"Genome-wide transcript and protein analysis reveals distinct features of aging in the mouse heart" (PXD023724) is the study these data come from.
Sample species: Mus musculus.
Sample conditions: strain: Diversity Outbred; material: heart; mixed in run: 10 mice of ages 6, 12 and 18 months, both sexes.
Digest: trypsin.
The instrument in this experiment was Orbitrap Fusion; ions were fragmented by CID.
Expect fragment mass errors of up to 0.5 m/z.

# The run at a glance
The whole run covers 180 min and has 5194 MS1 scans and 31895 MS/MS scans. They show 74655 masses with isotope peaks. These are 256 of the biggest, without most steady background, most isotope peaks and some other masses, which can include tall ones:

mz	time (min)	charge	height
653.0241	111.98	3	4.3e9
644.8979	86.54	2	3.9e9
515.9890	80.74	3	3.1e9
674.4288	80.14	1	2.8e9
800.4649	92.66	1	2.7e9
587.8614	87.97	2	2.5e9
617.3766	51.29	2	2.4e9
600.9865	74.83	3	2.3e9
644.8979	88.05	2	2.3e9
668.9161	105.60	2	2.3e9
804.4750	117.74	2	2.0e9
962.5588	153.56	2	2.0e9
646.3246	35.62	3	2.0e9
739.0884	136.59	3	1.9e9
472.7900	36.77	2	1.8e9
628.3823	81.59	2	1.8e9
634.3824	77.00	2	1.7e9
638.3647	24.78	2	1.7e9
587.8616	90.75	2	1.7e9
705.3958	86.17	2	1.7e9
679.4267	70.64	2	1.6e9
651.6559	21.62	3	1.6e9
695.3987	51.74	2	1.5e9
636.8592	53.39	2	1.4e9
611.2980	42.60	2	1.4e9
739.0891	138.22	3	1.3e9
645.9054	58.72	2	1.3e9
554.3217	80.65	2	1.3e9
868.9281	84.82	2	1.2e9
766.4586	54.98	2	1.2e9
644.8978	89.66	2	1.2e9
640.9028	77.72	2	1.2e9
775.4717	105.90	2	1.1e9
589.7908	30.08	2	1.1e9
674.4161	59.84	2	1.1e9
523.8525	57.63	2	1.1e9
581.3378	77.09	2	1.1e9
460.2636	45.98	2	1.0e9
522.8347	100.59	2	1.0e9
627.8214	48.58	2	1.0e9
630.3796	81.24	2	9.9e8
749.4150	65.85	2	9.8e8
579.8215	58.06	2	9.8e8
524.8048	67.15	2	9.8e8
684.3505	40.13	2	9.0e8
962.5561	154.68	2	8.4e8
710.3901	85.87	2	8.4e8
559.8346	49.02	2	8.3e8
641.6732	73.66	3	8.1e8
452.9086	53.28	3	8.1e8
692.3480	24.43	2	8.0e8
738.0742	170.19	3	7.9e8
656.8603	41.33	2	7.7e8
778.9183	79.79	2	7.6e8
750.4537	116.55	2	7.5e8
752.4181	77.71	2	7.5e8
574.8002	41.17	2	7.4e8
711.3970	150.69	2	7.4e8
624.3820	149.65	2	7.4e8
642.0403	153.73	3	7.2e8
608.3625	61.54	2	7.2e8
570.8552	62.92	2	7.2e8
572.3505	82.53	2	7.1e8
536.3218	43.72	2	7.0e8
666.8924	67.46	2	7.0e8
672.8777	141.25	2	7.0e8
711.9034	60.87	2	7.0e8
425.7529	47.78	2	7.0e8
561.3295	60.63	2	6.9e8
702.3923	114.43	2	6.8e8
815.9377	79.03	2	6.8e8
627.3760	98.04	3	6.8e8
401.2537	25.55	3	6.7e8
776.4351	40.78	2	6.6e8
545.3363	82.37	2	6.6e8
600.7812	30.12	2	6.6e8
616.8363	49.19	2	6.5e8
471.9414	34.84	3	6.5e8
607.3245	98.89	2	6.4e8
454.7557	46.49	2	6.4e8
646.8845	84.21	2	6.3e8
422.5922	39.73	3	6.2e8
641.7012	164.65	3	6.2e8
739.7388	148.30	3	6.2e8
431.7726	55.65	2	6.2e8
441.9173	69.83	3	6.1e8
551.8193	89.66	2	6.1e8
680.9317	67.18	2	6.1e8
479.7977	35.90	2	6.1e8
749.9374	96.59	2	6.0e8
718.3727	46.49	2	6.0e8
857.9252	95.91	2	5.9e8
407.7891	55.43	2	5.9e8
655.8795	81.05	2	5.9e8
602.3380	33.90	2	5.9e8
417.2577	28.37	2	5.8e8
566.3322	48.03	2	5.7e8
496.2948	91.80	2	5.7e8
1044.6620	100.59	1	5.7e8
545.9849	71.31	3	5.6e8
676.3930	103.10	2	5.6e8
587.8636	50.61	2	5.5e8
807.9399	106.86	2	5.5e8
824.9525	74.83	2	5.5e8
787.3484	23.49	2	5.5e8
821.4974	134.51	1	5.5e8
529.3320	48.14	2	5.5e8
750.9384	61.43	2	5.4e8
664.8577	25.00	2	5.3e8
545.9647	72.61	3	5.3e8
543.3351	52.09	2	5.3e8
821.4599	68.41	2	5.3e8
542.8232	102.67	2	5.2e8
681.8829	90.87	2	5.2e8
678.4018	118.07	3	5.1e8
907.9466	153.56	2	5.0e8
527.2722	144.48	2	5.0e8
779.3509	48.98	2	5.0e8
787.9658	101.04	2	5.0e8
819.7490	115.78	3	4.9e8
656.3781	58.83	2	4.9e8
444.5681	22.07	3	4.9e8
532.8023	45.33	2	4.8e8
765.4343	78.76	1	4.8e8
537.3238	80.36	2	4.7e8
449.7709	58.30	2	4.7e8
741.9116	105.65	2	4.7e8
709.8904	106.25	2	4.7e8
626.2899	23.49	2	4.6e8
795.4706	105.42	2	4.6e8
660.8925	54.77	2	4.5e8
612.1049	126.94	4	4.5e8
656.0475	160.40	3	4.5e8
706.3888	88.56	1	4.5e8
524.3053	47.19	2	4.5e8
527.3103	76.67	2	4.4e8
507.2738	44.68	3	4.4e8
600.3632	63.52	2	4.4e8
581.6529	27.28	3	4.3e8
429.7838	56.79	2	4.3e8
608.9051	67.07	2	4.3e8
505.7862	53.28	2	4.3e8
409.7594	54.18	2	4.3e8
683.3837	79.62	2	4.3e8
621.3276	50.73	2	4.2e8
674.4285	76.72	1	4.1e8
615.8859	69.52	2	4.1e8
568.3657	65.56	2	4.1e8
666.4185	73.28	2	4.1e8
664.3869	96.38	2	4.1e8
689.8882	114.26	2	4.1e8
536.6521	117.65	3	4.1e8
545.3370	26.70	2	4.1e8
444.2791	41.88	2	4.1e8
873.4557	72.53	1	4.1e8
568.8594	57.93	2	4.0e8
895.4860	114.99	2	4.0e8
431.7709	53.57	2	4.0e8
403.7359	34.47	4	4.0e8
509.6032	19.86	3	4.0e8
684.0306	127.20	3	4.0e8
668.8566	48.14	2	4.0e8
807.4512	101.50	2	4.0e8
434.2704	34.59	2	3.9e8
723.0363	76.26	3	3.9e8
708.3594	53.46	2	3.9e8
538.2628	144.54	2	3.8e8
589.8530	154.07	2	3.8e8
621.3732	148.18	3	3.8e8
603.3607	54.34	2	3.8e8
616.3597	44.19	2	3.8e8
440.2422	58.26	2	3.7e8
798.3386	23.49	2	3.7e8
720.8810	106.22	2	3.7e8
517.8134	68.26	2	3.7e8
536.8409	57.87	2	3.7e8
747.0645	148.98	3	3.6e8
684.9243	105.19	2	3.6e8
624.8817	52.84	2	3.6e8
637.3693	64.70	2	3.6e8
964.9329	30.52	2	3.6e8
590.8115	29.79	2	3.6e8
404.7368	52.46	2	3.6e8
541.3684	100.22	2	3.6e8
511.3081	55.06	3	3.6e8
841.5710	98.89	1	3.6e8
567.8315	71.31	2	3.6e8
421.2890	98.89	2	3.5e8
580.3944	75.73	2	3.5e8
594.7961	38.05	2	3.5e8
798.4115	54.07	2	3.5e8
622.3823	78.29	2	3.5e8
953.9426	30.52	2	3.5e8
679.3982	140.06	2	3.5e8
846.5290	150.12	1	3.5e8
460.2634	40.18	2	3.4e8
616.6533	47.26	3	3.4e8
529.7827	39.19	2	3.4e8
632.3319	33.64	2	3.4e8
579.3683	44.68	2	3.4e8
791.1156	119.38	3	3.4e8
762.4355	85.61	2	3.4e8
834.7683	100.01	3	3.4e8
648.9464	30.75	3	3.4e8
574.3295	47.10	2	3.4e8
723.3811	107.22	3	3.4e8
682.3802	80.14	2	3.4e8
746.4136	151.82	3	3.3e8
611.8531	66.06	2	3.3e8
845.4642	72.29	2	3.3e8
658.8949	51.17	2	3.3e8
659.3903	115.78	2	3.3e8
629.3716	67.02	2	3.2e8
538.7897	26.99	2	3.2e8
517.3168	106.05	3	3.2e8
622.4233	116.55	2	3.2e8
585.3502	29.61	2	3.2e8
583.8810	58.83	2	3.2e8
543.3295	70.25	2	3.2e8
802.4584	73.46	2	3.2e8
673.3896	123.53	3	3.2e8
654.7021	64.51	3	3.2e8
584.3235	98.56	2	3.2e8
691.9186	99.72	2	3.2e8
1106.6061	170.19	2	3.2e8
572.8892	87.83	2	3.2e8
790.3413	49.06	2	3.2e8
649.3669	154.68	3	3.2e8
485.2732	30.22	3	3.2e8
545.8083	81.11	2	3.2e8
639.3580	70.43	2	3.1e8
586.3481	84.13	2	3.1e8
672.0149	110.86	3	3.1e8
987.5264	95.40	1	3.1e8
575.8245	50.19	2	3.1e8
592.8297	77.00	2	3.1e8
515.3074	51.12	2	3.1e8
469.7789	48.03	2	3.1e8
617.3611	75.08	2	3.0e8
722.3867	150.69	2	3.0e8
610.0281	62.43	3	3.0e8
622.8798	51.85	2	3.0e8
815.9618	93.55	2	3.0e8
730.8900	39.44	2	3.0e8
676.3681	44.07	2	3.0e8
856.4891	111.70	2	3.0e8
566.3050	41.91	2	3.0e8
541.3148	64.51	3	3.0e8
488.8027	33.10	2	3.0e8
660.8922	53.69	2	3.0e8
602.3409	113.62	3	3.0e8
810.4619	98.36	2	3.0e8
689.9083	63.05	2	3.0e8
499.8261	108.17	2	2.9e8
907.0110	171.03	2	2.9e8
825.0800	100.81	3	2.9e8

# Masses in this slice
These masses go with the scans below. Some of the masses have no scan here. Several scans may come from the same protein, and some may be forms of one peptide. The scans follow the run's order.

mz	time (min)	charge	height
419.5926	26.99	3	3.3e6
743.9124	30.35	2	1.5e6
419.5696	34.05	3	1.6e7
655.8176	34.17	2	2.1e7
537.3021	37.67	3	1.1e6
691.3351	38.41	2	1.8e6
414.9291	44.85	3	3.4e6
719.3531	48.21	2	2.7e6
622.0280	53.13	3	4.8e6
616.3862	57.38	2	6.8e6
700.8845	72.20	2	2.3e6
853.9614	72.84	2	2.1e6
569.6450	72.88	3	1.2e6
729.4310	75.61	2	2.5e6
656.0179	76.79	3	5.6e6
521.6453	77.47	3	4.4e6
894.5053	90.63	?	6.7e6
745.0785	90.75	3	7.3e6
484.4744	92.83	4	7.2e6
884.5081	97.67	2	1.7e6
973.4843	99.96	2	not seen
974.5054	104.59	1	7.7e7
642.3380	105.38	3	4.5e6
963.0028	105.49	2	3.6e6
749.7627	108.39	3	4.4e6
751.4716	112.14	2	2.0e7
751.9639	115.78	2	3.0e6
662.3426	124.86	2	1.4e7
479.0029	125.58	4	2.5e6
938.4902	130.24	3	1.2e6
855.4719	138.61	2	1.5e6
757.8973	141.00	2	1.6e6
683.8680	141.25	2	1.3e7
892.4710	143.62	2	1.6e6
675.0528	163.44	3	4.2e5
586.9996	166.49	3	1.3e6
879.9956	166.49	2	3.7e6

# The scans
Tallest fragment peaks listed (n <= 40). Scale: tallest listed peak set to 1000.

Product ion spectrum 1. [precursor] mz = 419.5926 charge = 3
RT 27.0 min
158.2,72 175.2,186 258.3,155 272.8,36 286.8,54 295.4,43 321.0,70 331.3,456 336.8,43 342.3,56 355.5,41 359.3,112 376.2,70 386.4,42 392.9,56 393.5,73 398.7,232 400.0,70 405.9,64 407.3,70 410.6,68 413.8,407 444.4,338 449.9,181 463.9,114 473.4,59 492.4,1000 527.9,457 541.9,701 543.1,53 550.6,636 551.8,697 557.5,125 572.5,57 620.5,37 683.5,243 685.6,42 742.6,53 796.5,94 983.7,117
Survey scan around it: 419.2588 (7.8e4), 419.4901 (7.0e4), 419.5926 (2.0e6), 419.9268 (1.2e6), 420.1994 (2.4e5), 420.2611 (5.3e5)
Explained peaks:
m/z 158.2: y(1)-NH3
m/z 175.2: y(1)
m/z 258.3: b(2)^2
m/z 286.8: b(3)^2
m/z 331.3: y(3)
m/z 359.3: b(1)
m/z 398.7: b(5)-H2O^2 or b(5)-NH3^2
m/z 407.3: b(5)^2
m/z 413.8: p-H2O^3
m/z 444.4: y(4)
m/z 449.9: y(8)^2
m/z 463.9: b(6)^2
m/z 492.4: b(7)^2
m/z 541.9: b(8)^2
m/z 557.5: y(5)
m/z 572.5: b(3)
m/z 683.5: b(4)-NH3
m/z 685.6: y(6)
m/z 742.6: y(7)
m/z 796.5: b(5)-NH3
m/z 983.7: b(7)
Possible peptides:
#1 (tmt)-ERGQLIGVR: 0.99
Protein: Nebulin-related-anchoring protein (Nrap, Q80XB4)

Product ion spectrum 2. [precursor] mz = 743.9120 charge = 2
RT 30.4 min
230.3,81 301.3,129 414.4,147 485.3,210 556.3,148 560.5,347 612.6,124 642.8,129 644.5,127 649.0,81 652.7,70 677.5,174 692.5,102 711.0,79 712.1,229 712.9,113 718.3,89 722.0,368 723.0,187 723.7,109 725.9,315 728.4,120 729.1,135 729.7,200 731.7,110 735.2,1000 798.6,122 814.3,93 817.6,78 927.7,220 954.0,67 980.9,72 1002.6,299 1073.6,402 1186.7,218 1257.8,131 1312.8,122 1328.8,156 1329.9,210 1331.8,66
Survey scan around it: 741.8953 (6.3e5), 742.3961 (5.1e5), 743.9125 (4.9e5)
Explained peaks:
m/z 301.3: b(1)
m/z 414.4: b(2)
m/z 485.3: b(3)
m/z 556.3: b(4)
m/z 560.5: y(5)
m/z 652.7: b(5)-H2O
m/z 735.2: p-H2O^2
m/z 798.6: b(6)
m/z 817.6: y(7)
m/z 927.7: b(7)
m/z 1002.6: y(9)
m/z 1073.6: y(10)
m/z 1186.7: y(11)
m/z 1312.8: b(11)
Possible peptides:
#1 (tmt)-ALAANQESNIAR: 0.99
Protein: Junctophilin-2 (Jph2, Q9ET78)

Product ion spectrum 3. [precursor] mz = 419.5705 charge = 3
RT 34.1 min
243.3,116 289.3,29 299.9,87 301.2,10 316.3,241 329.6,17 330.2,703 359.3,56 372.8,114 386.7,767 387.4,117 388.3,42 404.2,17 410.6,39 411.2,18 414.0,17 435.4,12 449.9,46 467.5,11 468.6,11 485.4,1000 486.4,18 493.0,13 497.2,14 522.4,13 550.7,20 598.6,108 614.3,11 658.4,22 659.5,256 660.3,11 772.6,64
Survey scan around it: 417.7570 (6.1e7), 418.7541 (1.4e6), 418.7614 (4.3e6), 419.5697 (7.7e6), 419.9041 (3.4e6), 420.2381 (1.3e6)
Explained peaks:
m/z 243.3: y(4)^2
m/z 289.3: y(2)
m/z 299.9: y(5)^2
m/z 330.2: b(3)^2
m/z 359.3: b(1)
m/z 386.7: b(4)^2
m/z 449.9: y(7)^2
m/z 485.4: y(4)
m/z 486.4: y(4) isotope
m/z 598.6: y(5)
m/z 659.5: b(3)
m/z 660.3: b(3) isotope
m/z 772.6: b(4)
Possible peptides:
#1 (tmt)-EYHLPVNR: 0.99
Protein: Galactose mutarotase (Galm, Q8K157)

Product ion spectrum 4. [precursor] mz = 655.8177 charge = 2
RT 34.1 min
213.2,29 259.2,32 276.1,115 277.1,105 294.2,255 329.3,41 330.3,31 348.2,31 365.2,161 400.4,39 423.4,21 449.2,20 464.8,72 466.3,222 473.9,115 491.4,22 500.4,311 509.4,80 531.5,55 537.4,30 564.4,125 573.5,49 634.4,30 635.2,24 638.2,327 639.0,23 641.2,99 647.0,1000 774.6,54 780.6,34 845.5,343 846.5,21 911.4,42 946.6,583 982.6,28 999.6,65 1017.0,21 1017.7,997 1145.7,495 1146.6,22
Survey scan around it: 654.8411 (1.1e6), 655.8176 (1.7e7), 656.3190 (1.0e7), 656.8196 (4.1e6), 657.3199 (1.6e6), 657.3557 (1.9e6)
Explained peaks:
m/z 276.1: y(2)-H2O
m/z 294.2: y(2)
m/z 329.3: b(1)
m/z 348.2: y(3)-NH3
m/z 365.2: y(3)
m/z 400.4: b(2)
m/z 449.2: y(4)-NH3
m/z 466.3: y(4)
m/z 531.5: b(3)
m/z 537.4: y(5)
m/z 634.4: y(6)-H2O
m/z 647.0: p-H2O^2
m/z 774.6: b(5)
m/z 780.6: y(7)
m/z 845.5: b(6)
m/z 846.5: b(6) isotope
m/z 911.4: y(8)
m/z 946.6: b(7)
m/z 982.6: y(9)
m/z 999.6: b(8)-H2O
m/z 1017.7: b(8)
m/z 1145.7: b(9)
m/z 1146.6: b(9) isotope
Possible peptides:
#1 (tmt)-VAMQDATAQM(ox): 0.99
Protein: Aconitate hydratase, mitochondrial (Aco2, Q99KI0)

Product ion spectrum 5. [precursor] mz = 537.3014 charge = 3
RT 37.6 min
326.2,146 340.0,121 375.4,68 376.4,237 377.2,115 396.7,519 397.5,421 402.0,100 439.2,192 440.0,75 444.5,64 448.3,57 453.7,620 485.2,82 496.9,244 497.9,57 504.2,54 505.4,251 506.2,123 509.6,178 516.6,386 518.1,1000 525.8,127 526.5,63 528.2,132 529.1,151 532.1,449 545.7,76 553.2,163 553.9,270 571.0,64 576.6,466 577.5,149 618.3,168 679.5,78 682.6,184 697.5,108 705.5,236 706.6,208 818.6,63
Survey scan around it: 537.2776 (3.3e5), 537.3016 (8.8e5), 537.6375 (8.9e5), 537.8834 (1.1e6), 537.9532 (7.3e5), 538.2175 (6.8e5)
Explained peaks:
m/z 376.4: y(1)
m/z 396.7: y(5)^2
m/z 448.3: b(2)
m/z 453.7: y(6)^2 or b(7)^2
m/z 505.4: y(2)
m/z 518.1: b(8)^2
m/z 553.2: b(9)^2
m/z 576.6: y(3)
m/z 577.5: y(3) isotope
m/z 705.5: y(4) or b(5)
m/z 818.6: b(6)
Possible peptides:
#1 (tmt)-M(ox)ASVALSEAEK(tmt): 0.99
Protein: Exosome complex exonuclease RRP42 (Exosc7, Q9D0M0)

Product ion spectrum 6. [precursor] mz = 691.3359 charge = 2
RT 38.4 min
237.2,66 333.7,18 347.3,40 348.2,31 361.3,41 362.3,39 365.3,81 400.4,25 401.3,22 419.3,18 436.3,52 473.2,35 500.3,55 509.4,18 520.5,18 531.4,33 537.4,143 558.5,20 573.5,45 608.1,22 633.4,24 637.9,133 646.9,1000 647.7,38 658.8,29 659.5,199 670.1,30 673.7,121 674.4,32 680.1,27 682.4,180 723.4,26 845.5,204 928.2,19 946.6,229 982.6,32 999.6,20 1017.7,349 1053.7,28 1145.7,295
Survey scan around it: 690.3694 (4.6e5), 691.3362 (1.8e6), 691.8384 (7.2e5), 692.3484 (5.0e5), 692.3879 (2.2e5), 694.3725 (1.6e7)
Compared with scan 4, the neutral mass is about 71.04 Da heavier. Recurring here: scan 4's b(2), b(3), b(6), b(7), b(8) and b(9). Moved by the same mass: scan 4's y(2) to 365.3 (y(3) here), y(3) to 436.3 (y(4) here), y(4) to 537.4 (y(5) here), y(8) to 982.6 (y(9) here), y(9) to 1053.7 (y(10) here).
Explained peaks:
m/z 237.2: y(2)
m/z 347.3: y(3)-H2O
m/z 365.3: y(3)
m/z 400.4: b(2)
m/z 419.3: y(4)-NH3
m/z 436.3: y(4)
m/z 531.4: b(3)
m/z 537.4: y(5)
m/z 659.5: b(4)
m/z 682.4: p-H2O^2
m/z 723.4: y(7)
m/z 845.5: b(6)
m/z 946.6: b(7)
m/z 982.6: y(9)
m/z 999.6: b(8)-H2O
m/z 1017.7: b(8)
m/z 1053.7: y(10)
m/z 1145.7: b(9)
Possible peptides:
#1 (tmt)-VAMQDATAQM(ox)A: 0.99
Protein: Aconitate hydratase, mitochondrial (Aco2, Q99KI0)

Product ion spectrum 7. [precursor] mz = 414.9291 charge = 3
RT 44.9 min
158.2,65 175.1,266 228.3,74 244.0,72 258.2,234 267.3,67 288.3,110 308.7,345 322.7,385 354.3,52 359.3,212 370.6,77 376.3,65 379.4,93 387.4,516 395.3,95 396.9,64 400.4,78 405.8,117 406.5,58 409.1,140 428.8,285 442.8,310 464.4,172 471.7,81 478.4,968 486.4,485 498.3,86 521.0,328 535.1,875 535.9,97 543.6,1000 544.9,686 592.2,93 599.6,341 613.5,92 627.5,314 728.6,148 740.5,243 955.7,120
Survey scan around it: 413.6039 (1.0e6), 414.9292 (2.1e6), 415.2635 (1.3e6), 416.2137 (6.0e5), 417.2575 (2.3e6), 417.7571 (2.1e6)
Explained peaks:
m/z 158.2: y(1)-NH3
m/z 175.1: y(1)
m/z 244.0: y(4)^2
m/z 258.2: b(2)^2
m/z 288.3: y(2)
m/z 322.7: b(3)^2
m/z 359.3: b(1)
m/z 379.4: b(4)^2
m/z 387.4: y(3)
m/z 409.1: p-H2O^3
m/z 428.8: b(5)^2
m/z 442.8: y(7)^2
m/z 478.4: b(6)^2
m/z 486.4: y(4)
m/z 535.1: b(7)^2
m/z 599.6: y(5)
m/z 728.6: y(6)
m/z 740.5: b(4)-NH3
m/z 955.7: b(6)
Possible peptides:
#1 (tmt)-ERELVVLR: 0.99
Protein: Ankyrin-2 (Ank2, Q8C8R3)

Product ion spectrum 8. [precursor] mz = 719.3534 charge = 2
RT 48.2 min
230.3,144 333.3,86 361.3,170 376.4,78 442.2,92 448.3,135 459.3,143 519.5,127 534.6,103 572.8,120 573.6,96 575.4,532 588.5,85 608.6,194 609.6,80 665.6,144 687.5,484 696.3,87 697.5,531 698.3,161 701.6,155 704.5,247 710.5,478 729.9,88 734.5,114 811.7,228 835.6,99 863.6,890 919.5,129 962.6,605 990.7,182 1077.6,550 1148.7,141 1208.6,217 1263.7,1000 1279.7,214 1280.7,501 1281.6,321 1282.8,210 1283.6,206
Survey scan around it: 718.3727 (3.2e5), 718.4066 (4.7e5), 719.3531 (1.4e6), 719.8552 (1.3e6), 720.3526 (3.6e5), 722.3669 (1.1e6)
Explained peaks:
m/z 333.3: a(1)
m/z 361.3: b(1)
m/z 448.3: b(2)
m/z 459.3: y(3)-NH3
m/z 519.5: b(3)
m/z 575.4: y(4)
m/z 588.5: b(4)-H2O
m/z 704.5: y(5)
m/z 710.5: p-H2O^2
m/z 734.5: b(5)
m/z 863.6: b(6)
m/z 919.5: y(7)
m/z 962.6: b(7)
m/z 990.7: y(8)
m/z 1077.6: y(9)
m/z 1148.7: b(8)
m/z 1263.7: b(9)
Possible peptides:
#1 (tmt)-MSASQEVWDR: 0.99
Protein: Cardiomyopathy-associated protein 5 (Cmya5, Q70KF4)

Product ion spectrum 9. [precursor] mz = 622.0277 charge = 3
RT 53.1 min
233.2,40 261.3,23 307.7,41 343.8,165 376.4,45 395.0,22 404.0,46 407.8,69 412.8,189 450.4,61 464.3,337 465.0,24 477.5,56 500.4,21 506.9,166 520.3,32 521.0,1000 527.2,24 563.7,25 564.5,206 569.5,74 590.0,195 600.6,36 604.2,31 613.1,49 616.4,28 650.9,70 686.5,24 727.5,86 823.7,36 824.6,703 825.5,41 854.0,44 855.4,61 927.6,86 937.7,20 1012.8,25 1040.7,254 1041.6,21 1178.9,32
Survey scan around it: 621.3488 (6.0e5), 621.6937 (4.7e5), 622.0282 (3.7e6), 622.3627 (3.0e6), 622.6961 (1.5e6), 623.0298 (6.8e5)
Explained peaks:
m/z 343.8: b(4)^2
m/z 376.4: y(1)
m/z 407.8: b(5)^2
m/z 412.8: y(5)^2
m/z 464.3: b(6)^2
m/z 477.5: y(2)
m/z 521.0: b(7)^2
m/z 564.5: y(3)
m/z 569.5: b(8)^2
m/z 590.0: y(8)^2
m/z 650.9: b(9)^2
m/z 686.5: b(4)
m/z 727.5: y(4)
m/z 824.6: y(5)
m/z 825.5: y(5) isotope
m/z 927.6: b(6)
m/z 937.7: y(6)
m/z 1040.7: b(7)
m/z 1041.6: b(7) isotope
m/z 1178.9: y(8)
Possible peptides:
#1 (tmt)-QRGDQLIPYSTK(tmt): 0.99
Protein: Transmembrane protein 43 (Tmem43, Q9DBS1)

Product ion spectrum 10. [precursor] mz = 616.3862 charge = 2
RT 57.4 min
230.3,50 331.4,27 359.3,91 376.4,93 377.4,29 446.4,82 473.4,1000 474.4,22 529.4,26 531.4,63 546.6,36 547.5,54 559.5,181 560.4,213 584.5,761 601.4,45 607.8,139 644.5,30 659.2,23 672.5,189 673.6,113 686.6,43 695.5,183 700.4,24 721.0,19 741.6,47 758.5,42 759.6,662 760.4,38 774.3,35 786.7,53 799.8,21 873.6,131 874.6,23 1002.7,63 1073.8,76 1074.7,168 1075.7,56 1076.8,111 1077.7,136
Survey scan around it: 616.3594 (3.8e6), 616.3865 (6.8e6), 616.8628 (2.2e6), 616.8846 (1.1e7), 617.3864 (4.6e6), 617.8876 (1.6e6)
Explained peaks:
m/z 331.4: a(1)
m/z 359.3: b(1)
m/z 376.4: y(1)
m/z 377.4: y(1) isotope
m/z 446.4: b(2)
m/z 473.4: y(2)
m/z 474.4: y(2) isotope
m/z 531.4: a(3)
m/z 559.5: b(3)
m/z 560.4: y(3)
m/z 607.8: p-H2O^2
m/z 644.5: a(4)
m/z 672.5: b(4)
m/z 673.6: y(4)
m/z 741.6: b(5)-H2O
m/z 759.6: b(5)
m/z 760.4: b(5) isotope
m/z 786.7: y(5)
m/z 873.6: y(6)
m/z 874.6: y(6) isotope
Possible peptides:
#1 (tmt)-ESLISPK(tmt): 0.95
Protein: Cardiomyopathy-associated protein 5 (Cmya5, Q70KF4) (or a close relative)

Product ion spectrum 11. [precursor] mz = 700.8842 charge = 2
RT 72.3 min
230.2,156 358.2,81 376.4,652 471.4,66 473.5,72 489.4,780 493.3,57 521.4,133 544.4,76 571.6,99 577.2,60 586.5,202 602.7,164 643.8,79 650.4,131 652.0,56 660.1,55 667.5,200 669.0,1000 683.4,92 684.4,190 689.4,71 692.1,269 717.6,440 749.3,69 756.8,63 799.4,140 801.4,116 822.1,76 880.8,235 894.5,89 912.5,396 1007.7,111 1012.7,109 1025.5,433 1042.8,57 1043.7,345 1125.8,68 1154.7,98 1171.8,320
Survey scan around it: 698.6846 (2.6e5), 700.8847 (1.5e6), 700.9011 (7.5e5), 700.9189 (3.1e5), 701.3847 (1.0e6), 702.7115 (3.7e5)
Explained peaks:
m/z 230.2: b(2)
m/z 358.2: b(3)
m/z 376.4: y(1)
m/z 471.4: y(2)-H2O
m/z 489.4: y(2)
m/z 493.3: a(4)
m/z 521.4: b(4)
m/z 586.5: y(7)^2
m/z 602.7: y(3)
m/z 650.4: y(8)^2
m/z 667.5: b(5)-NH3
m/z 684.4: b(5)
m/z 692.1: p-H2O^2
m/z 717.6: y(4)
m/z 799.4: b(6)
m/z 880.8: y(5)
m/z 894.5: b(7)-H2O
m/z 912.5: b(7)
m/z 1007.7: b(8)-H2O
m/z 1025.5: b(8)
m/z 1043.7: y(6)
m/z 1154.7: y(7)-NH3
m/z 1171.8: y(7)
Possible peptides:
#1 TQQYYDILK(tmt): 0.99
Protein: Medium-chain acyl-CoA ligase ACSF2, mitochondrial (Acsf2, Q8VCW8)

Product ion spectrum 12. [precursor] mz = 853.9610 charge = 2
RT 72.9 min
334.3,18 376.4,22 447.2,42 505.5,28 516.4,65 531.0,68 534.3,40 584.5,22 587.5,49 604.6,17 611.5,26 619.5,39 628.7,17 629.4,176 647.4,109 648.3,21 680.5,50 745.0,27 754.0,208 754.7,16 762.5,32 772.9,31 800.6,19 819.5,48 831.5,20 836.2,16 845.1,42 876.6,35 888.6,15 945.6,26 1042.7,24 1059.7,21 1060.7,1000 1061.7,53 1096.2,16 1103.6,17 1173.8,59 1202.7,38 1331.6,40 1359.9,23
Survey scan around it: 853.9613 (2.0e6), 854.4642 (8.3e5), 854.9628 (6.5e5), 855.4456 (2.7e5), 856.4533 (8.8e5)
Explained peaks:
m/z 376.4: y(1)
m/z 505.5: y(2)
m/z 516.4: b(5)-H2O
m/z 531.0: y(9)^2
m/z 534.3: b(5)
m/z 619.5: a(6)
m/z 629.4: b(6)-H2O
m/z 647.4: b(6)
m/z 648.3: b(6) isotope
m/z 680.5: y(12)^2
m/z 745.0: y(13)-H2O^2
m/z 754.0: y(13)^2
m/z 762.5: y(5)
m/z 819.5: y(6)
m/z 831.5: b(8)
m/z 845.1: p-H2O^2
m/z 876.6: y(7)
m/z 888.6: b(9)
m/z 1042.7: y(9)-H2O
m/z 1060.7: y(9)
m/z 1061.7: y(9) isotope
m/z 1103.6: b(12)
m/z 1173.8: y(10)
m/z 1202.7: b(13)
m/z 1331.6: b(14)
m/z 1359.9: y(12)
Possible peptides:
#1 TVFGELPSGGGTVEK(tmt): 0.99
Protein: Galactose mutarotase (Galm, Q8K157)

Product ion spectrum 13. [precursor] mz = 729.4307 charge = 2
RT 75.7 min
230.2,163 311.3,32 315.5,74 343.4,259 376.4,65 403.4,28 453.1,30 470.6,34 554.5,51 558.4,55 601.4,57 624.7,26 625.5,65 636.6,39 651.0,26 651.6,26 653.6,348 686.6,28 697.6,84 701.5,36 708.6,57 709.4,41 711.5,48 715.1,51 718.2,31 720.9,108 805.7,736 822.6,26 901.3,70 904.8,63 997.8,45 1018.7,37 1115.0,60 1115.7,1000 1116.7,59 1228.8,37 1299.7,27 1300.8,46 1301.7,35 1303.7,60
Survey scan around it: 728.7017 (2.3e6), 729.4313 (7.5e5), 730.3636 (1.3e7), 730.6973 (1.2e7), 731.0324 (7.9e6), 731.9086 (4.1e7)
Explained peaks:
m/z 315.5: a(1)
m/z 343.4: b(1)
m/z 376.4: y(1)
m/z 403.4: y(6)^2
m/z 453.1: y(7)^2
m/z 554.5: b(3)
m/z 558.4: y(9)^2
m/z 625.5: a(4)
m/z 636.6: b(4)-NH3
m/z 651.6: y(4)
m/z 653.6: b(4)
m/z 708.6: y(5)
m/z 720.9: p-H2O^2
m/z 805.7: y(6)
m/z 1018.7: y(8)
m/z 1115.7: y(9)
m/z 1116.7: y(9) isotope
Possible peptides:
#1 (tmt)-LPNVPGSGMK(tmt): 0.99
Protein: Cardiomyopathy-associated protein 5 (Cmya5, Q70KF4)

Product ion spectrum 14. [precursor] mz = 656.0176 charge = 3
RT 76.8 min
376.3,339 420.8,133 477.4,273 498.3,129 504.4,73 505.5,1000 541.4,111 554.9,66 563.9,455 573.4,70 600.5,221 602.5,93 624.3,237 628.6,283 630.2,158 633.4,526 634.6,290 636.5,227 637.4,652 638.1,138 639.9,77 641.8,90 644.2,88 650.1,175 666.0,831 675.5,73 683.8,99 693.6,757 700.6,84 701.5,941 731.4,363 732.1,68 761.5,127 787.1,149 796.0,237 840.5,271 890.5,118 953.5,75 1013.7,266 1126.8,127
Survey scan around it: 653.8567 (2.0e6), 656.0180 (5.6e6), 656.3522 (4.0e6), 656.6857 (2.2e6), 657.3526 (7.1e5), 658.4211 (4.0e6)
Explained peaks:
m/z 376.3: y(1)
m/z 420.8: y(5)^2
m/z 477.4: y(6)^2
m/z 498.3: b(7)-H2O^2
m/z 505.5: y(2)
m/z 541.4: y(7)^2
m/z 554.9: b(8)-H2O^2
m/z 563.9: b(8)^2
m/z 600.5: b(3)
m/z 628.6: b(9)-H2O^2
m/z 633.4: y(9)^2
m/z 636.5: y(3)
m/z 637.4: b(9)^2
m/z 650.1: p-H2O^3
m/z 666.0: b(10)^2
m/z 683.8: y(10)^2
m/z 693.6: y(4)
m/z 701.5: b(4)
m/z 731.4: b(11)^2
m/z 787.1: b(12)-H2O^2
m/z 840.5: y(5)
m/z 953.5: y(6)
m/z 1013.7: b(7)
m/z 1126.8: b(8)
Possible peptides:
#1 (tmt)-EQLTPSQLM(ox)GMEK(tmt): 0.99
Protein: Transcription factor A, mitochondrial (Tfam, P40630)

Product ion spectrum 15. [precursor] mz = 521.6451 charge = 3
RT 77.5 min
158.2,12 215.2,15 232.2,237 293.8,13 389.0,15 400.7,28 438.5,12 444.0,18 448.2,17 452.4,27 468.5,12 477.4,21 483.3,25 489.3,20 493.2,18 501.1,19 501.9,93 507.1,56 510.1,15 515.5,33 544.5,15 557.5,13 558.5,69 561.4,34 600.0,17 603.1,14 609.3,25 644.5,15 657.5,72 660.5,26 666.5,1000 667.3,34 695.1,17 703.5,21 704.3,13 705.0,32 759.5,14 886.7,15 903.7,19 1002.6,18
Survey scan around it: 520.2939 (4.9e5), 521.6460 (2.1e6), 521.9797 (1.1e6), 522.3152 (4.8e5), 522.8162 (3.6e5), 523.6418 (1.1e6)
Explained peaks:
m/z 232.2: y(2)
m/z 452.4: b(6)^2
m/z 501.9: b(7)^2
m/z 561.4: y(5)
m/z 609.3: b(9)^2
m/z 657.5: b(10)-H2O^2
m/z 660.5: y(6)
m/z 666.5: b(10)^2
Possible peptides:
#1 (tmt)-TRVFAVVITDGR: 0.99
Protein: Collagen alpha-2(VI) chain (Col6a2, Q02788)

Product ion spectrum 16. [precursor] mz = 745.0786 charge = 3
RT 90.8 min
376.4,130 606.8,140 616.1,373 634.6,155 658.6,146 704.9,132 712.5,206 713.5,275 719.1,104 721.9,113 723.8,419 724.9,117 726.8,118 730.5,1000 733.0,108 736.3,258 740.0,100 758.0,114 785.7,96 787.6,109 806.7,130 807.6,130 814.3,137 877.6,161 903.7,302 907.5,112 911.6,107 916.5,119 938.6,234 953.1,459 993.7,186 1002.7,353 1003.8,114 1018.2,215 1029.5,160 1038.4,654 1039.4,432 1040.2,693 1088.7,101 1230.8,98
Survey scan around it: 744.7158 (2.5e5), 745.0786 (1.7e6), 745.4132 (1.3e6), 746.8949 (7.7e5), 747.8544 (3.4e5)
Explained peaks: no ion series assigned
Possible peptides: no reliable match

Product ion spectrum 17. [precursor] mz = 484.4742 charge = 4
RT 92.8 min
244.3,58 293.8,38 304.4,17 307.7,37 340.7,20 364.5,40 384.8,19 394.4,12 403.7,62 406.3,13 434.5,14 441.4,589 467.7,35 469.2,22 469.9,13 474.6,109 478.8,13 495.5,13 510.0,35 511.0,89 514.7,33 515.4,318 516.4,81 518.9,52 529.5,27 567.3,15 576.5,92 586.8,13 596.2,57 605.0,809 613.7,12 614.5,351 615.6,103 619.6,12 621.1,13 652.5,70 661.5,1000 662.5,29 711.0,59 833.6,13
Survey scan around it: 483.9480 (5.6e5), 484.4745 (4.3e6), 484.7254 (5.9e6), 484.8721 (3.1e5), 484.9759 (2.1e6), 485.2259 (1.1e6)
Explained peaks:
m/z 514.7: b(7)^2
m/z 518.9: y(9)^2
m/z 576.5: y(10)^2
m/z 605.0: y(11)^2
m/z 614.5: b(3)
m/z 615.6: b(3) isotope
m/z 661.5: y(12)^2
m/z 711.0: y(13)^2
Possible peptides:
#1 (tmt)-WVVIGDENYGEGSSR and a calcium ion in place of two protons (+37.947 Da), position not fixed by the fragments: 0.40
Protein: Aconitate hydratase, mitochondrial (Aco2, Q99KI0), if the peptide is right

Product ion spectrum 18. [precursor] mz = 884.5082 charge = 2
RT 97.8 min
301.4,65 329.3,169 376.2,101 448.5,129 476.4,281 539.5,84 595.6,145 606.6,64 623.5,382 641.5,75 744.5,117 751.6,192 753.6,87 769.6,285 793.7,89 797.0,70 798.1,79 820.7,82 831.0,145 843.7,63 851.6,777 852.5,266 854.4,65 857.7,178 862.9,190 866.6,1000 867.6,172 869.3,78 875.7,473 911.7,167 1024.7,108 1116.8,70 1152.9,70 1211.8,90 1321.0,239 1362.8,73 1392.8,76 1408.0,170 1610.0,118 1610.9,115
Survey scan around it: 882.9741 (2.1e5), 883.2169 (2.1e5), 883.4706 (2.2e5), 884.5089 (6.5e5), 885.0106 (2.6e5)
Explained peaks:
m/z 376.2: y(1)
m/z 448.5: b(2)
m/z 539.5: y(2)
m/z 744.5: b(5)
m/z 753.6: y(4)
m/z 857.7: b(6)
m/z 875.7: p-H2O^2
m/z 911.7: y(6)
m/z 1024.7: y(7)
m/z 1116.8: b(9)
m/z 1152.9: y(8)
m/z 1211.8: b(10)-H2O
m/z 1321.0: y(10)
m/z 1392.8: b(11)
m/z 1408.0: y(11)
Possible peptides:
#1 (tmt)-MSPAQLGTTIYK(tmt): 0.99
Protein: Succinate--CoA ligase [ADP/GDP-forming] subunit alpha, mitochondrial (Suclg1, Q9WUM5)

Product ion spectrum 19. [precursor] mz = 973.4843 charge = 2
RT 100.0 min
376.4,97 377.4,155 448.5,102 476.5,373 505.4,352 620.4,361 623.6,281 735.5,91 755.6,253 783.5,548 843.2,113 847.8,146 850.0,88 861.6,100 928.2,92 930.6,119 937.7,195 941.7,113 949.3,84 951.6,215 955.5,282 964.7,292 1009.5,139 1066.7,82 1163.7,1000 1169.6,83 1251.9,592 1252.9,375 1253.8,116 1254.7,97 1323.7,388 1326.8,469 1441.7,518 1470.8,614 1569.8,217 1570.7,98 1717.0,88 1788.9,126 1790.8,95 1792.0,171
Explained peaks:
m/z 376.4: y(1)
m/z 377.4: b(1)
m/z 448.5: a(2)
m/z 476.5: b(2)
m/z 505.4: y(2)
m/z 620.4: y(3)
m/z 623.6: b(3)
m/z 735.5: y(4)
m/z 755.6: a(4)
m/z 783.5: b(4)
m/z 937.7: y(6)
m/z 964.7: p-H2O^2
m/z 1009.5: b(6)
m/z 1066.7: y(7)
m/z 1163.7: y(8)
m/z 1323.7: y(9)
m/z 1326.8: b(9)
m/z 1441.7: b(10)
m/z 1470.8: y(10)
m/z 1569.8: y(11)
Possible peptides:
#1 (tmt)-FVFC(cam)PETTDDEK(tmt): 0.99
Protein: Rab5 GDP/GTP exchange factor (Rabgef1, Q9JM13)

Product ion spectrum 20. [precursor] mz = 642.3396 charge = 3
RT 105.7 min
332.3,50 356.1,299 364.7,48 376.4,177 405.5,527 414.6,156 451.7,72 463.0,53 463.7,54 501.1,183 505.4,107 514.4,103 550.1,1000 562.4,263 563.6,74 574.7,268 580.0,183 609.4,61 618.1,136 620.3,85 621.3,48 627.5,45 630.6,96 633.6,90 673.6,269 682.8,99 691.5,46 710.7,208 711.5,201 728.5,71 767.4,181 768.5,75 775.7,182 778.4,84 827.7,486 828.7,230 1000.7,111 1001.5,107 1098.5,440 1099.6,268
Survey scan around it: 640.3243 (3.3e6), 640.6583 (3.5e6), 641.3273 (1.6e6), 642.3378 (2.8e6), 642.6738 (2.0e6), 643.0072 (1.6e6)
Explained peaks:
m/z 376.4: y(1)
m/z 463.7: y(6)^2
m/z 501.1: b(6)^2
m/z 505.4: y(2)
m/z 562.4: y(3)
m/z 563.6: y(3) isotope
m/z 574.7: b(7)^2
m/z 618.1: b(8)^2
m/z 673.6: b(9)-H2O^2 or y(4)-H2O
m/z 682.8: b(9)^2
m/z 691.5: y(4)
m/z 710.7: b(10)^2
m/z 775.7: b(11)^2 or y(11)-NH3^2
m/z 778.4: y(5)
m/z 1000.7: b(6)
Possible peptides:
#1 (tmt)-EVQEWVFSEGEK(tmt): 0.90
Protein: Cardiomyopathy-associated protein 5 (Cmya5, Q70KF4)

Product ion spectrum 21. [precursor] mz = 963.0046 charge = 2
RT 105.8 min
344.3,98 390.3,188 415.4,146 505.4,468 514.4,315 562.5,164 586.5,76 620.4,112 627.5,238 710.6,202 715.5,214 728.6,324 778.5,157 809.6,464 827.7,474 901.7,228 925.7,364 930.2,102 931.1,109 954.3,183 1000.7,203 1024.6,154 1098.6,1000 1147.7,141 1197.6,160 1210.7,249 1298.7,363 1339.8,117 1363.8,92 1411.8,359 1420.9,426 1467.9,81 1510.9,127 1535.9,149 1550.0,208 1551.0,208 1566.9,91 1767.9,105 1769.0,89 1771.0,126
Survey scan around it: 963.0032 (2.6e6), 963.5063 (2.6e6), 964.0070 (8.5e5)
Same neutral mass as scan 20, at another charge and at about the same time. Shared peaks include that scan's b(6), y(2), y(3) and y(5).
Explained peaks:
m/z 505.4: y(2)
m/z 562.5: y(3)
m/z 586.5: b(3)
m/z 715.5: b(4)
m/z 778.5: y(5)
m/z 901.7: b(5)
m/z 925.7: y(6)
m/z 954.3: p-H2O^2
m/z 1000.7: b(6)
m/z 1024.6: y(7)
m/z 1147.7: b(7)
m/z 1210.7: y(8)
m/z 1339.8: y(9)
m/z 1363.8: b(9)
m/z 1420.9: b(10)
m/z 1467.9: y(10)
m/z 1550.0: b(11) or y(11)-NH3
m/z 1566.9: y(11)
Possible peptides:
#1 (tmt)-EVQEWVFSEGEK(tmt): 0.99
Protein: Cardiomyopathy-associated protein 5 (Cmya5, Q70KF4)

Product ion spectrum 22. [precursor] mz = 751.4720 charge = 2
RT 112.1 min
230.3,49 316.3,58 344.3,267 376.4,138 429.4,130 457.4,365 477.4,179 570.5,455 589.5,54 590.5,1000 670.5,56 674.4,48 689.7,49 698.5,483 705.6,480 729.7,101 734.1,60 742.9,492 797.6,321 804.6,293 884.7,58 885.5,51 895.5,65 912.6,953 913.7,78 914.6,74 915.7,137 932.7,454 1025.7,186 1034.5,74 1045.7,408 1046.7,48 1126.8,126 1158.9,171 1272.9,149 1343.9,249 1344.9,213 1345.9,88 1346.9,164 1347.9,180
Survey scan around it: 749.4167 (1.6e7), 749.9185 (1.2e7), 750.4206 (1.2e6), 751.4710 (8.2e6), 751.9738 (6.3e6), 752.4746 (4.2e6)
Explained peaks:
m/z 316.3: a(1)
m/z 344.3: b(1)
m/z 376.4: y(1)
m/z 429.4: a(2)
m/z 457.4: b(2)
m/z 477.4: y(2)
m/z 570.5: b(3)
m/z 590.5: y(3)
m/z 670.5: a(4)
m/z 698.5: b(4)
m/z 705.6: y(4)
m/z 742.9: p-H2O^2
m/z 797.6: b(5)
m/z 804.6: y(5)
m/z 884.7: a(6)
m/z 895.5: b(6)-NH3
m/z 912.6: b(6)
m/z 913.7: b(6) isotope
m/z 915.7: y(6)-NH3
m/z 932.7: y(6)
m/z 1025.7: b(7)
m/z 1045.7: y(7)
m/z 1046.7: y(7) isotope
m/z 1126.8: b(8)
m/z 1158.9: y(8)
Possible peptides:
#1 (tmt)-NLLQVDLTK(tmt): 0.99
Protein: cAMP-dependent protein kinase catalytic subunit alpha (Prkaca, P05132) (or a close relative)

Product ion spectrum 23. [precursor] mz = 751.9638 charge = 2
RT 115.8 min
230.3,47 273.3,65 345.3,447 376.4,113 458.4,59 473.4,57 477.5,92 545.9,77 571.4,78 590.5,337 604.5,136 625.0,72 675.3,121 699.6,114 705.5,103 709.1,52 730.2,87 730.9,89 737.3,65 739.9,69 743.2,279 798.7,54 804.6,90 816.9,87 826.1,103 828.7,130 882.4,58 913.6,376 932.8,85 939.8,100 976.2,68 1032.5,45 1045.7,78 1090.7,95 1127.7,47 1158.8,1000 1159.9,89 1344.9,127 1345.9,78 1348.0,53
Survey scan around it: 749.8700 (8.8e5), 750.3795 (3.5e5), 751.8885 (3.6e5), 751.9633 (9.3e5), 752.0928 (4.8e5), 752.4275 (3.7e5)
Against scan 22, this peptide measures about 0.98 Da heavier. The peaks in common include scan 22's y(1), y(2), y(3), y(4), y(5), y(6), y(7) and y(8).
Explained peaks:
m/z 345.3: b(1)
m/z 376.4: y(1)
m/z 458.4: b(2)
m/z 477.5: y(2)
m/z 571.4: b(3)
m/z 590.5: y(3)
m/z 699.6: b(4)
m/z 705.5: y(4)
m/z 743.2: p-H2O^2
m/z 798.7: b(5)
m/z 804.6: y(5)
m/z 913.6: b(6)
m/z 932.8: y(6)
m/z 1045.7: y(7)
m/z 1127.7: b(8)
m/z 1158.8: y(8)
m/z 1159.9: y(8) isotope
Possible peptides:
#1 (tmt)-N(deam)LLQVDLTK(tmt): 0.99
Protein: cAMP-dependent protein kinase catalytic subunit alpha (Prkaca, P05132) (or a close relative)

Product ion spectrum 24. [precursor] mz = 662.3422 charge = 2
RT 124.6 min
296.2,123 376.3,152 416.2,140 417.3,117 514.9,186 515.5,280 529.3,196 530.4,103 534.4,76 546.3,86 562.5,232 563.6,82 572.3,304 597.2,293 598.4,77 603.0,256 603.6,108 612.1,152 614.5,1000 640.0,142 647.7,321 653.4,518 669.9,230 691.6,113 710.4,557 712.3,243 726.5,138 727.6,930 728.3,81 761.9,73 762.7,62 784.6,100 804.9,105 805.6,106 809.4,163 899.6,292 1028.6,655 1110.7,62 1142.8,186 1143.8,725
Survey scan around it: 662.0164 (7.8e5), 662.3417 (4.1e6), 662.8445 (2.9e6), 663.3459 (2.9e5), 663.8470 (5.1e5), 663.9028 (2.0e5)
Explained peaks:
m/z 296.2: y(2)
m/z 416.2: b(1)
m/z 515.5: b(2)
m/z 597.2: y(5)
m/z 598.4: y(5) isotope
m/z 614.5: b(3)
m/z 653.4: p-H2O^2
m/z 710.4: y(6)
m/z 727.6: b(4)
m/z 784.6: b(5)
m/z 809.4: y(7)
m/z 899.6: b(6)
m/z 1028.6: b(7)
m/z 1142.8: b(8)
Possible peptides:
#1 (tmt)-WVVIGDENY: 0.99
Protein: Aconitate hydratase, mitochondrial (Aco2, Q99KI0)

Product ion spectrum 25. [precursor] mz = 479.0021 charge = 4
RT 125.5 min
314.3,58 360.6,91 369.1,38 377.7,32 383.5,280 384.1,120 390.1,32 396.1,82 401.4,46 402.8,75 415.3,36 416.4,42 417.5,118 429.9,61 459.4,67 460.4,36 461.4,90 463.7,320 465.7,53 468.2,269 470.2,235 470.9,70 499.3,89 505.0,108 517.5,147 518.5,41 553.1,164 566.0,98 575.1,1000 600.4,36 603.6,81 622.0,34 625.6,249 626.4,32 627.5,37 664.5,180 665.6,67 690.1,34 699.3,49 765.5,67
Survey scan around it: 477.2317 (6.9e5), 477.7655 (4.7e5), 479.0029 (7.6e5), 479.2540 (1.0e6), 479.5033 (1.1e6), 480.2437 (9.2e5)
Explained peaks: no ion series assigned
Possible peptides: unassigned

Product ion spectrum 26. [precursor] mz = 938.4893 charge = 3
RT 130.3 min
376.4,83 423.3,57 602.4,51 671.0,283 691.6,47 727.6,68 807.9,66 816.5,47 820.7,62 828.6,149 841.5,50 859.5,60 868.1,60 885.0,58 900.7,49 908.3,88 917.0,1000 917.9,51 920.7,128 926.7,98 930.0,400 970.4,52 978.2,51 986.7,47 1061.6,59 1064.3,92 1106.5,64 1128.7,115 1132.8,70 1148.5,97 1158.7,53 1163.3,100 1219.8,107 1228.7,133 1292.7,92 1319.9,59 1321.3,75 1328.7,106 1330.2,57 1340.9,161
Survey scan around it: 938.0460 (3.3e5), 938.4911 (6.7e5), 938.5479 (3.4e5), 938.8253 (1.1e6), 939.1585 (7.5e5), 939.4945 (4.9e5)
Explained peaks:
m/z 376.4: y(1)
m/z 602.4: y(3)
m/z 828.6: y(13)^2
m/z 841.5: y(5)-H2O
m/z 859.5: y(5)
m/z 926.7: y(15)^2
m/z 970.4: y(16)^2
m/z 978.2: b(17)^2
m/z 1064.3: y(18)^2
m/z 1106.5: b(19)^2
m/z 1128.7: y(19)^2
m/z 1158.7: b(9)
m/z 1163.3: b(20)^2
m/z 1219.8: b(21)^2 or y(21)-H2O^2
m/z 1228.7: y(21)^2
Possible peptides:
#1 (tmt)-QAEETSSPVPGSFLSGEQELIK(tmt) plus a sodium ion in place of a proton (+21.982 Da), site not determined: 0.40
Protein: Cardiomyopathy-associated protein 5 (Cmya5, Q70KF4), if the peptide is right

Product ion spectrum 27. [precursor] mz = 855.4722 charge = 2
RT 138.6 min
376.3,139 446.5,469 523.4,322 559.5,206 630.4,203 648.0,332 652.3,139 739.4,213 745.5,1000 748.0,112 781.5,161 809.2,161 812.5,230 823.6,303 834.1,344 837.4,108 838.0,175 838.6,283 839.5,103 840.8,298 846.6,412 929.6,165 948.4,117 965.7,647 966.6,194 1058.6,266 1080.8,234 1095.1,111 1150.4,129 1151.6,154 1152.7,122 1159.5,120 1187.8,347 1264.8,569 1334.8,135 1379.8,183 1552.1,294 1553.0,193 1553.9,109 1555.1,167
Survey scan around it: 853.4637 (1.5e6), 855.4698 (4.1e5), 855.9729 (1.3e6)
Explained peaks:
m/z 376.3: y(1)
m/z 446.5: b(2)
m/z 523.4: y(2)
m/z 559.5: b(3)
m/z 630.4: b(4)
m/z 745.5: b(5)
m/z 781.5: y(4)
m/z 846.6: p-H2O^2
m/z 929.6: b(7)
m/z 965.7: y(6)
m/z 966.6: y(6) isotope
m/z 1058.6: b(8)
m/z 1080.8: y(7)
m/z 1151.6: y(8)
m/z 1152.7: y(8) isotope
m/z 1187.8: b(9)
m/z 1264.8: y(9)
m/z 1334.8: b(10)
m/z 1379.8: y(10)
Possible peptides:
#1 (tmt)-TDIAN(deam)LAEEFK(tmt): 0.99
Protein: Aconitate hydratase, mitochondrial (Aco2, Q99KI0)

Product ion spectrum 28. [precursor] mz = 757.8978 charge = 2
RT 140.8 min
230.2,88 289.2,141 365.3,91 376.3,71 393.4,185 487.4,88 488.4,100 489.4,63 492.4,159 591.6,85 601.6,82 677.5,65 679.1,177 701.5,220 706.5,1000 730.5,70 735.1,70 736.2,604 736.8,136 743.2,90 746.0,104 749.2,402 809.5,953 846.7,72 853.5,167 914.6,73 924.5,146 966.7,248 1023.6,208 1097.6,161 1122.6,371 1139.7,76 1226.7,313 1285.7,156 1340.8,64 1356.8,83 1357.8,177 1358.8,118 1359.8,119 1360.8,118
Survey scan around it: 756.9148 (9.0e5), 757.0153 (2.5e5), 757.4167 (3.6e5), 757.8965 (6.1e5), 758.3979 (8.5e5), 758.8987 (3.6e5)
Explained peaks:
m/z 289.2: y(2)
m/z 365.3: a(1)
m/z 393.4: b(1)
m/z 492.4: b(2)
m/z 591.6: b(3)
m/z 706.5: b(4)
m/z 749.2: p-H2O^2
m/z 809.5: y(6)
m/z 853.5: b(5)
m/z 924.5: y(7)
m/z 966.7: b(6)
m/z 1023.6: y(8)
m/z 1097.6: b(7)
m/z 1122.6: y(9)
m/z 1226.7: b(8)
m/z 1340.8: b(9)
Possible peptides:
#1 (tmt)-YVVDFLMENR: 0.99
Protein: Translation initiation factor eIF2B subunit gamma (Eif2b3, B1AUN2)

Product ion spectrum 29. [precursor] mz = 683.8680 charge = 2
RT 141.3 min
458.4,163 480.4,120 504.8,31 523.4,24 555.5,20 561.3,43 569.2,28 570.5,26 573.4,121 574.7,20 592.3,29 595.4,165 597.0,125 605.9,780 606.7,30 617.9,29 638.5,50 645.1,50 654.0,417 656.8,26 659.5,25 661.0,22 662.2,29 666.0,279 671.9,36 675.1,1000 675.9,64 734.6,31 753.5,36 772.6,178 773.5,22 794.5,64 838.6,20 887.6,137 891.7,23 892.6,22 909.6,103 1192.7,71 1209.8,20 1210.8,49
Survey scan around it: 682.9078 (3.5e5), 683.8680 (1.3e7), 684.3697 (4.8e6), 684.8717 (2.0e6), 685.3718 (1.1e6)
Explained peaks:
m/z 480.4: b(2)
m/z 595.4: b(3)
m/z 659.5: y(5)
m/z 675.1: p-H2O^2
m/z 772.6: y(6)
m/z 773.5: y(6) isotope
m/z 887.6: y(7)
m/z 1192.7: b(8)
Possible peptides:
#1 (tmt)-LDDLINWAR, carrying a sodium ion in place of a proton (+21.982 Da) at an undetermined site: 0.90
Protein: NADH dehydrogenase [ubiquinone] iron-sulfur protein 7, mitochondrial (Ndufs7, Q9DC70)

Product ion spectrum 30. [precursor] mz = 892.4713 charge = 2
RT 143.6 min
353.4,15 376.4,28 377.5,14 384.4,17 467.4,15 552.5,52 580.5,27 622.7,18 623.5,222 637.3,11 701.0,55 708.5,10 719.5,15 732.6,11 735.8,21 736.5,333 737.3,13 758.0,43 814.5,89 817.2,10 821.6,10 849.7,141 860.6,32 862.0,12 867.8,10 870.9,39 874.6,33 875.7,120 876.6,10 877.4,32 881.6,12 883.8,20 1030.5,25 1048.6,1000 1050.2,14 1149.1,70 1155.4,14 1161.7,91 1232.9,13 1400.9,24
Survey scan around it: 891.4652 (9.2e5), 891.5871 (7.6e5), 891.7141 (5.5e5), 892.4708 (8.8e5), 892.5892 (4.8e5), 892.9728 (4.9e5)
Explained peaks: no ion series assigned
Possible peptides: none found

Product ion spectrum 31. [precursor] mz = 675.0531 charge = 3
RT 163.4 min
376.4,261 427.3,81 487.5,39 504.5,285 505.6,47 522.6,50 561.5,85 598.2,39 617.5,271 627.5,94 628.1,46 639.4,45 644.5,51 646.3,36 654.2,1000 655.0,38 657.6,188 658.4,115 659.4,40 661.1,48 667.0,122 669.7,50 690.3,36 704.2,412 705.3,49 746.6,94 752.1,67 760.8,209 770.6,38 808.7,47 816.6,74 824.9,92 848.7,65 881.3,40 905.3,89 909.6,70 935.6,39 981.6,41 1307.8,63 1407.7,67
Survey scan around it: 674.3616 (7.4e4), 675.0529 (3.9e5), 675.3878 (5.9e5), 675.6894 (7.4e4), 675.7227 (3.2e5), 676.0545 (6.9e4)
Explained peaks:
m/z 376.4: y(1)
m/z 427.3: b(4)
m/z 504.5: y(2)
m/z 505.6: y(2) isotope
m/z 522.6: y(7)^2
m/z 617.5: y(3)
m/z 639.4: y(9)^2
m/z 654.2: b(12)^2
m/z 704.2: b(13)^2
m/z 746.6: b(7)
m/z 760.8: b(14)^2
m/z 824.9: b(15)^2
m/z 848.7: y(13)^2
m/z 905.3: y(14)^2
m/z 909.6: b(8)
m/z 1307.8: b(12)
Possible peptides:
#1 TLLVDGFYAAQQVLQK(tmt): 0.99
Protein: Trimethyllysine dioxygenase, mitochondrial (Tmlhe, Q91ZE0)

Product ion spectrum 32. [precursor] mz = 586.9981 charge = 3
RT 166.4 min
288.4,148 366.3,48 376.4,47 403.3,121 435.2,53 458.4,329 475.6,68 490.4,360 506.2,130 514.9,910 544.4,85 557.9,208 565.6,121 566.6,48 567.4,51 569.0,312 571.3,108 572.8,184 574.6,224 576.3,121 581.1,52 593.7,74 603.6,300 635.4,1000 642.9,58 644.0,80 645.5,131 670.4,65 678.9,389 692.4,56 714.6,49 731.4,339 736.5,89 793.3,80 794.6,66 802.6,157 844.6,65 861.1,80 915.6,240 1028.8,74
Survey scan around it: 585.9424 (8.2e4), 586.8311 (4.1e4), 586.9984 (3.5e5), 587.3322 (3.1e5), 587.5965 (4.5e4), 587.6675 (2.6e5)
Explained peaks:
m/z 288.4: y(2)
m/z 366.3: y(6)^2
m/z 403.3: y(3)
m/z 458.4: b(6)^2
m/z 490.4: y(4)
m/z 514.9: b(7)^2
m/z 603.6: y(5)
m/z 635.4: b(9)^2
m/z 644.0: y(11)^2
m/z 645.5: a(4)
m/z 678.9: b(10)^2
m/z 714.6: y(6)-NH3
m/z 731.4: y(6)
m/z 736.5: b(11)^2
m/z 793.3: b(12)^2
m/z 802.6: b(5)
m/z 844.6: y(7)
m/z 915.6: b(6)
m/z 1028.8: b(7)
Possible peptides:
#1 (tmt)-NELSELLQLSDIR: 0.99
Protein: T-cell activation inhibitor, mitochondrial (TCAIM, Q66JZ4)

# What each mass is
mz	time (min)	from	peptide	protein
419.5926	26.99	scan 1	(tmt)-ERGQLIGVR	Nrap
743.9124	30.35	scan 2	(tmt)-ALAANQESNIAR	Jph2
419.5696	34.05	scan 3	(tmt)-EYHLPVNR	Galm
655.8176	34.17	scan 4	(tmt)-VAMQDATAQM(ox)	Aco2
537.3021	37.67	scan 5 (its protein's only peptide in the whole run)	(tmt)-M(ox)ASVALSEAEK(tmt)	Exosc7 (rests on one peptide)
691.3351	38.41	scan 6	(tmt)-VAMQDATAQM(ox)A	Aco2
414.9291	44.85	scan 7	(tmt)-ERELVVLR	Ank2
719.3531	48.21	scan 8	(tmt)-MSASQEVWDR	Cmya5
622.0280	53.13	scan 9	(tmt)-QRGDQLIPYSTK(tmt)	Tmem43
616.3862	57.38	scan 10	(tmt)-ESLISPK(tmt)	Cmya5 (or a close relative)
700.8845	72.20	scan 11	TQQYYDILK(tmt)	Acsf2
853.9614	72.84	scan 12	TVFGELPSGGGTVEK(tmt)	Galm
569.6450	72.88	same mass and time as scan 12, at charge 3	TVFGELPSGGGTVEK(tmt)	Galm
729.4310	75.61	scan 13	(tmt)-LPNVPGSGMK(tmt)	Cmya5
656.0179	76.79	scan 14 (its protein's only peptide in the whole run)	(tmt)-EQLTPSQLM(ox)GMEK(tmt)	Tfam (rests on one peptide)
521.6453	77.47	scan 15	(tmt)-TRVFAVVITDGR	Col6a2
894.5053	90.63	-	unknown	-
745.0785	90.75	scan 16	unknown	-
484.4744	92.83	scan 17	(tmt)-WVVIGDENYGEGSSR plus a calcium ion in place of two protons (+37.947 Da), site not determined (only a guess)	Aco2, if the peptide is right
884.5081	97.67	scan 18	(tmt)-MSPAQLGTTIYK(tmt)	Suclg1
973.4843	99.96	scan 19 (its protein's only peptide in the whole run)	(tmt)-FVFC(cam)PETTDDEK(tmt)	Rabgef1 (rests on one peptide)
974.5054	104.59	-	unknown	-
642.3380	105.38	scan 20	(tmt)-EVQEWVFSEGEK(tmt)	Cmya5
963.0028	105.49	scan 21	(tmt)-EVQEWVFSEGEK(tmt)	Cmya5
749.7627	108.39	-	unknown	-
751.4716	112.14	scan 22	(tmt)-NLLQVDLTK(tmt)	Prkaca (or a close relative)
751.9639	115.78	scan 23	(tmt)-N(deam)LLQVDLTK(tmt)	Prkaca (or a close relative)
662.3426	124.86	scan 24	(tmt)-WVVIGDENY	Aco2
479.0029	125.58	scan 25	unknown	-
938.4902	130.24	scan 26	(tmt)-QAEETSSPVPGSFLSGEQELIK(tmt) and a sodium ion in place of a proton (+21.982 Da), position not fixed by the fragments (only a guess)	Cmya5, if the peptide is right
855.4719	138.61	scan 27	(tmt)-TDIAN(deam)LAEEFK(tmt)	Aco2
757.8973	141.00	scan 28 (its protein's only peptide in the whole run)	(tmt)-YVVDFLMENR	Eif2b3 (rests on one peptide)
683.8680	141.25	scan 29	(tmt)-LDDLINWAR and a sodium ion in place of a proton (+21.982 Da), position not fixed by the fragments	Ndufs7
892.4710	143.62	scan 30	unknown	-
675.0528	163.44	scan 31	TLLVDGFYAAQQVLQK(tmt)	Tmlhe
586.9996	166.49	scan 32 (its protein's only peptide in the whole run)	(tmt)-NELSELLQLSDIR	TCAIM (rests on one peptide)
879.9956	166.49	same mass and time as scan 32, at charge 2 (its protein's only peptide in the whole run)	(tmt)-NELSELLQLSDIR	TCAIM (rests on one peptide)

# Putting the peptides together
- Scans 3 and 12: 2 peptides of Galactose mutarotase (Galm, Q8K157). These scans cover residues 7-21 and 94-101 of its 342 residues.
- Scans 4, 6, 24 and 27: 4 peptides of Aconitate hydratase, mitochondrial (Aco2, Q99KI0). These scans cover residues 96-106, 313-323 and 657-665 of its 780 residues. Scan 17 may belong here too.
- Scans 8, 10, 13, 20 and 21: 4 peptides of Cardiomyopathy-associated protein 5 (Cmya5, Q70KF4). These scans cover residues 1405-1414, 1823-1829, 2323-2334 and 3147-3156 of its 3739 residues. 1 of the peptides could also come from a close relative. Scan 26 may belong here too.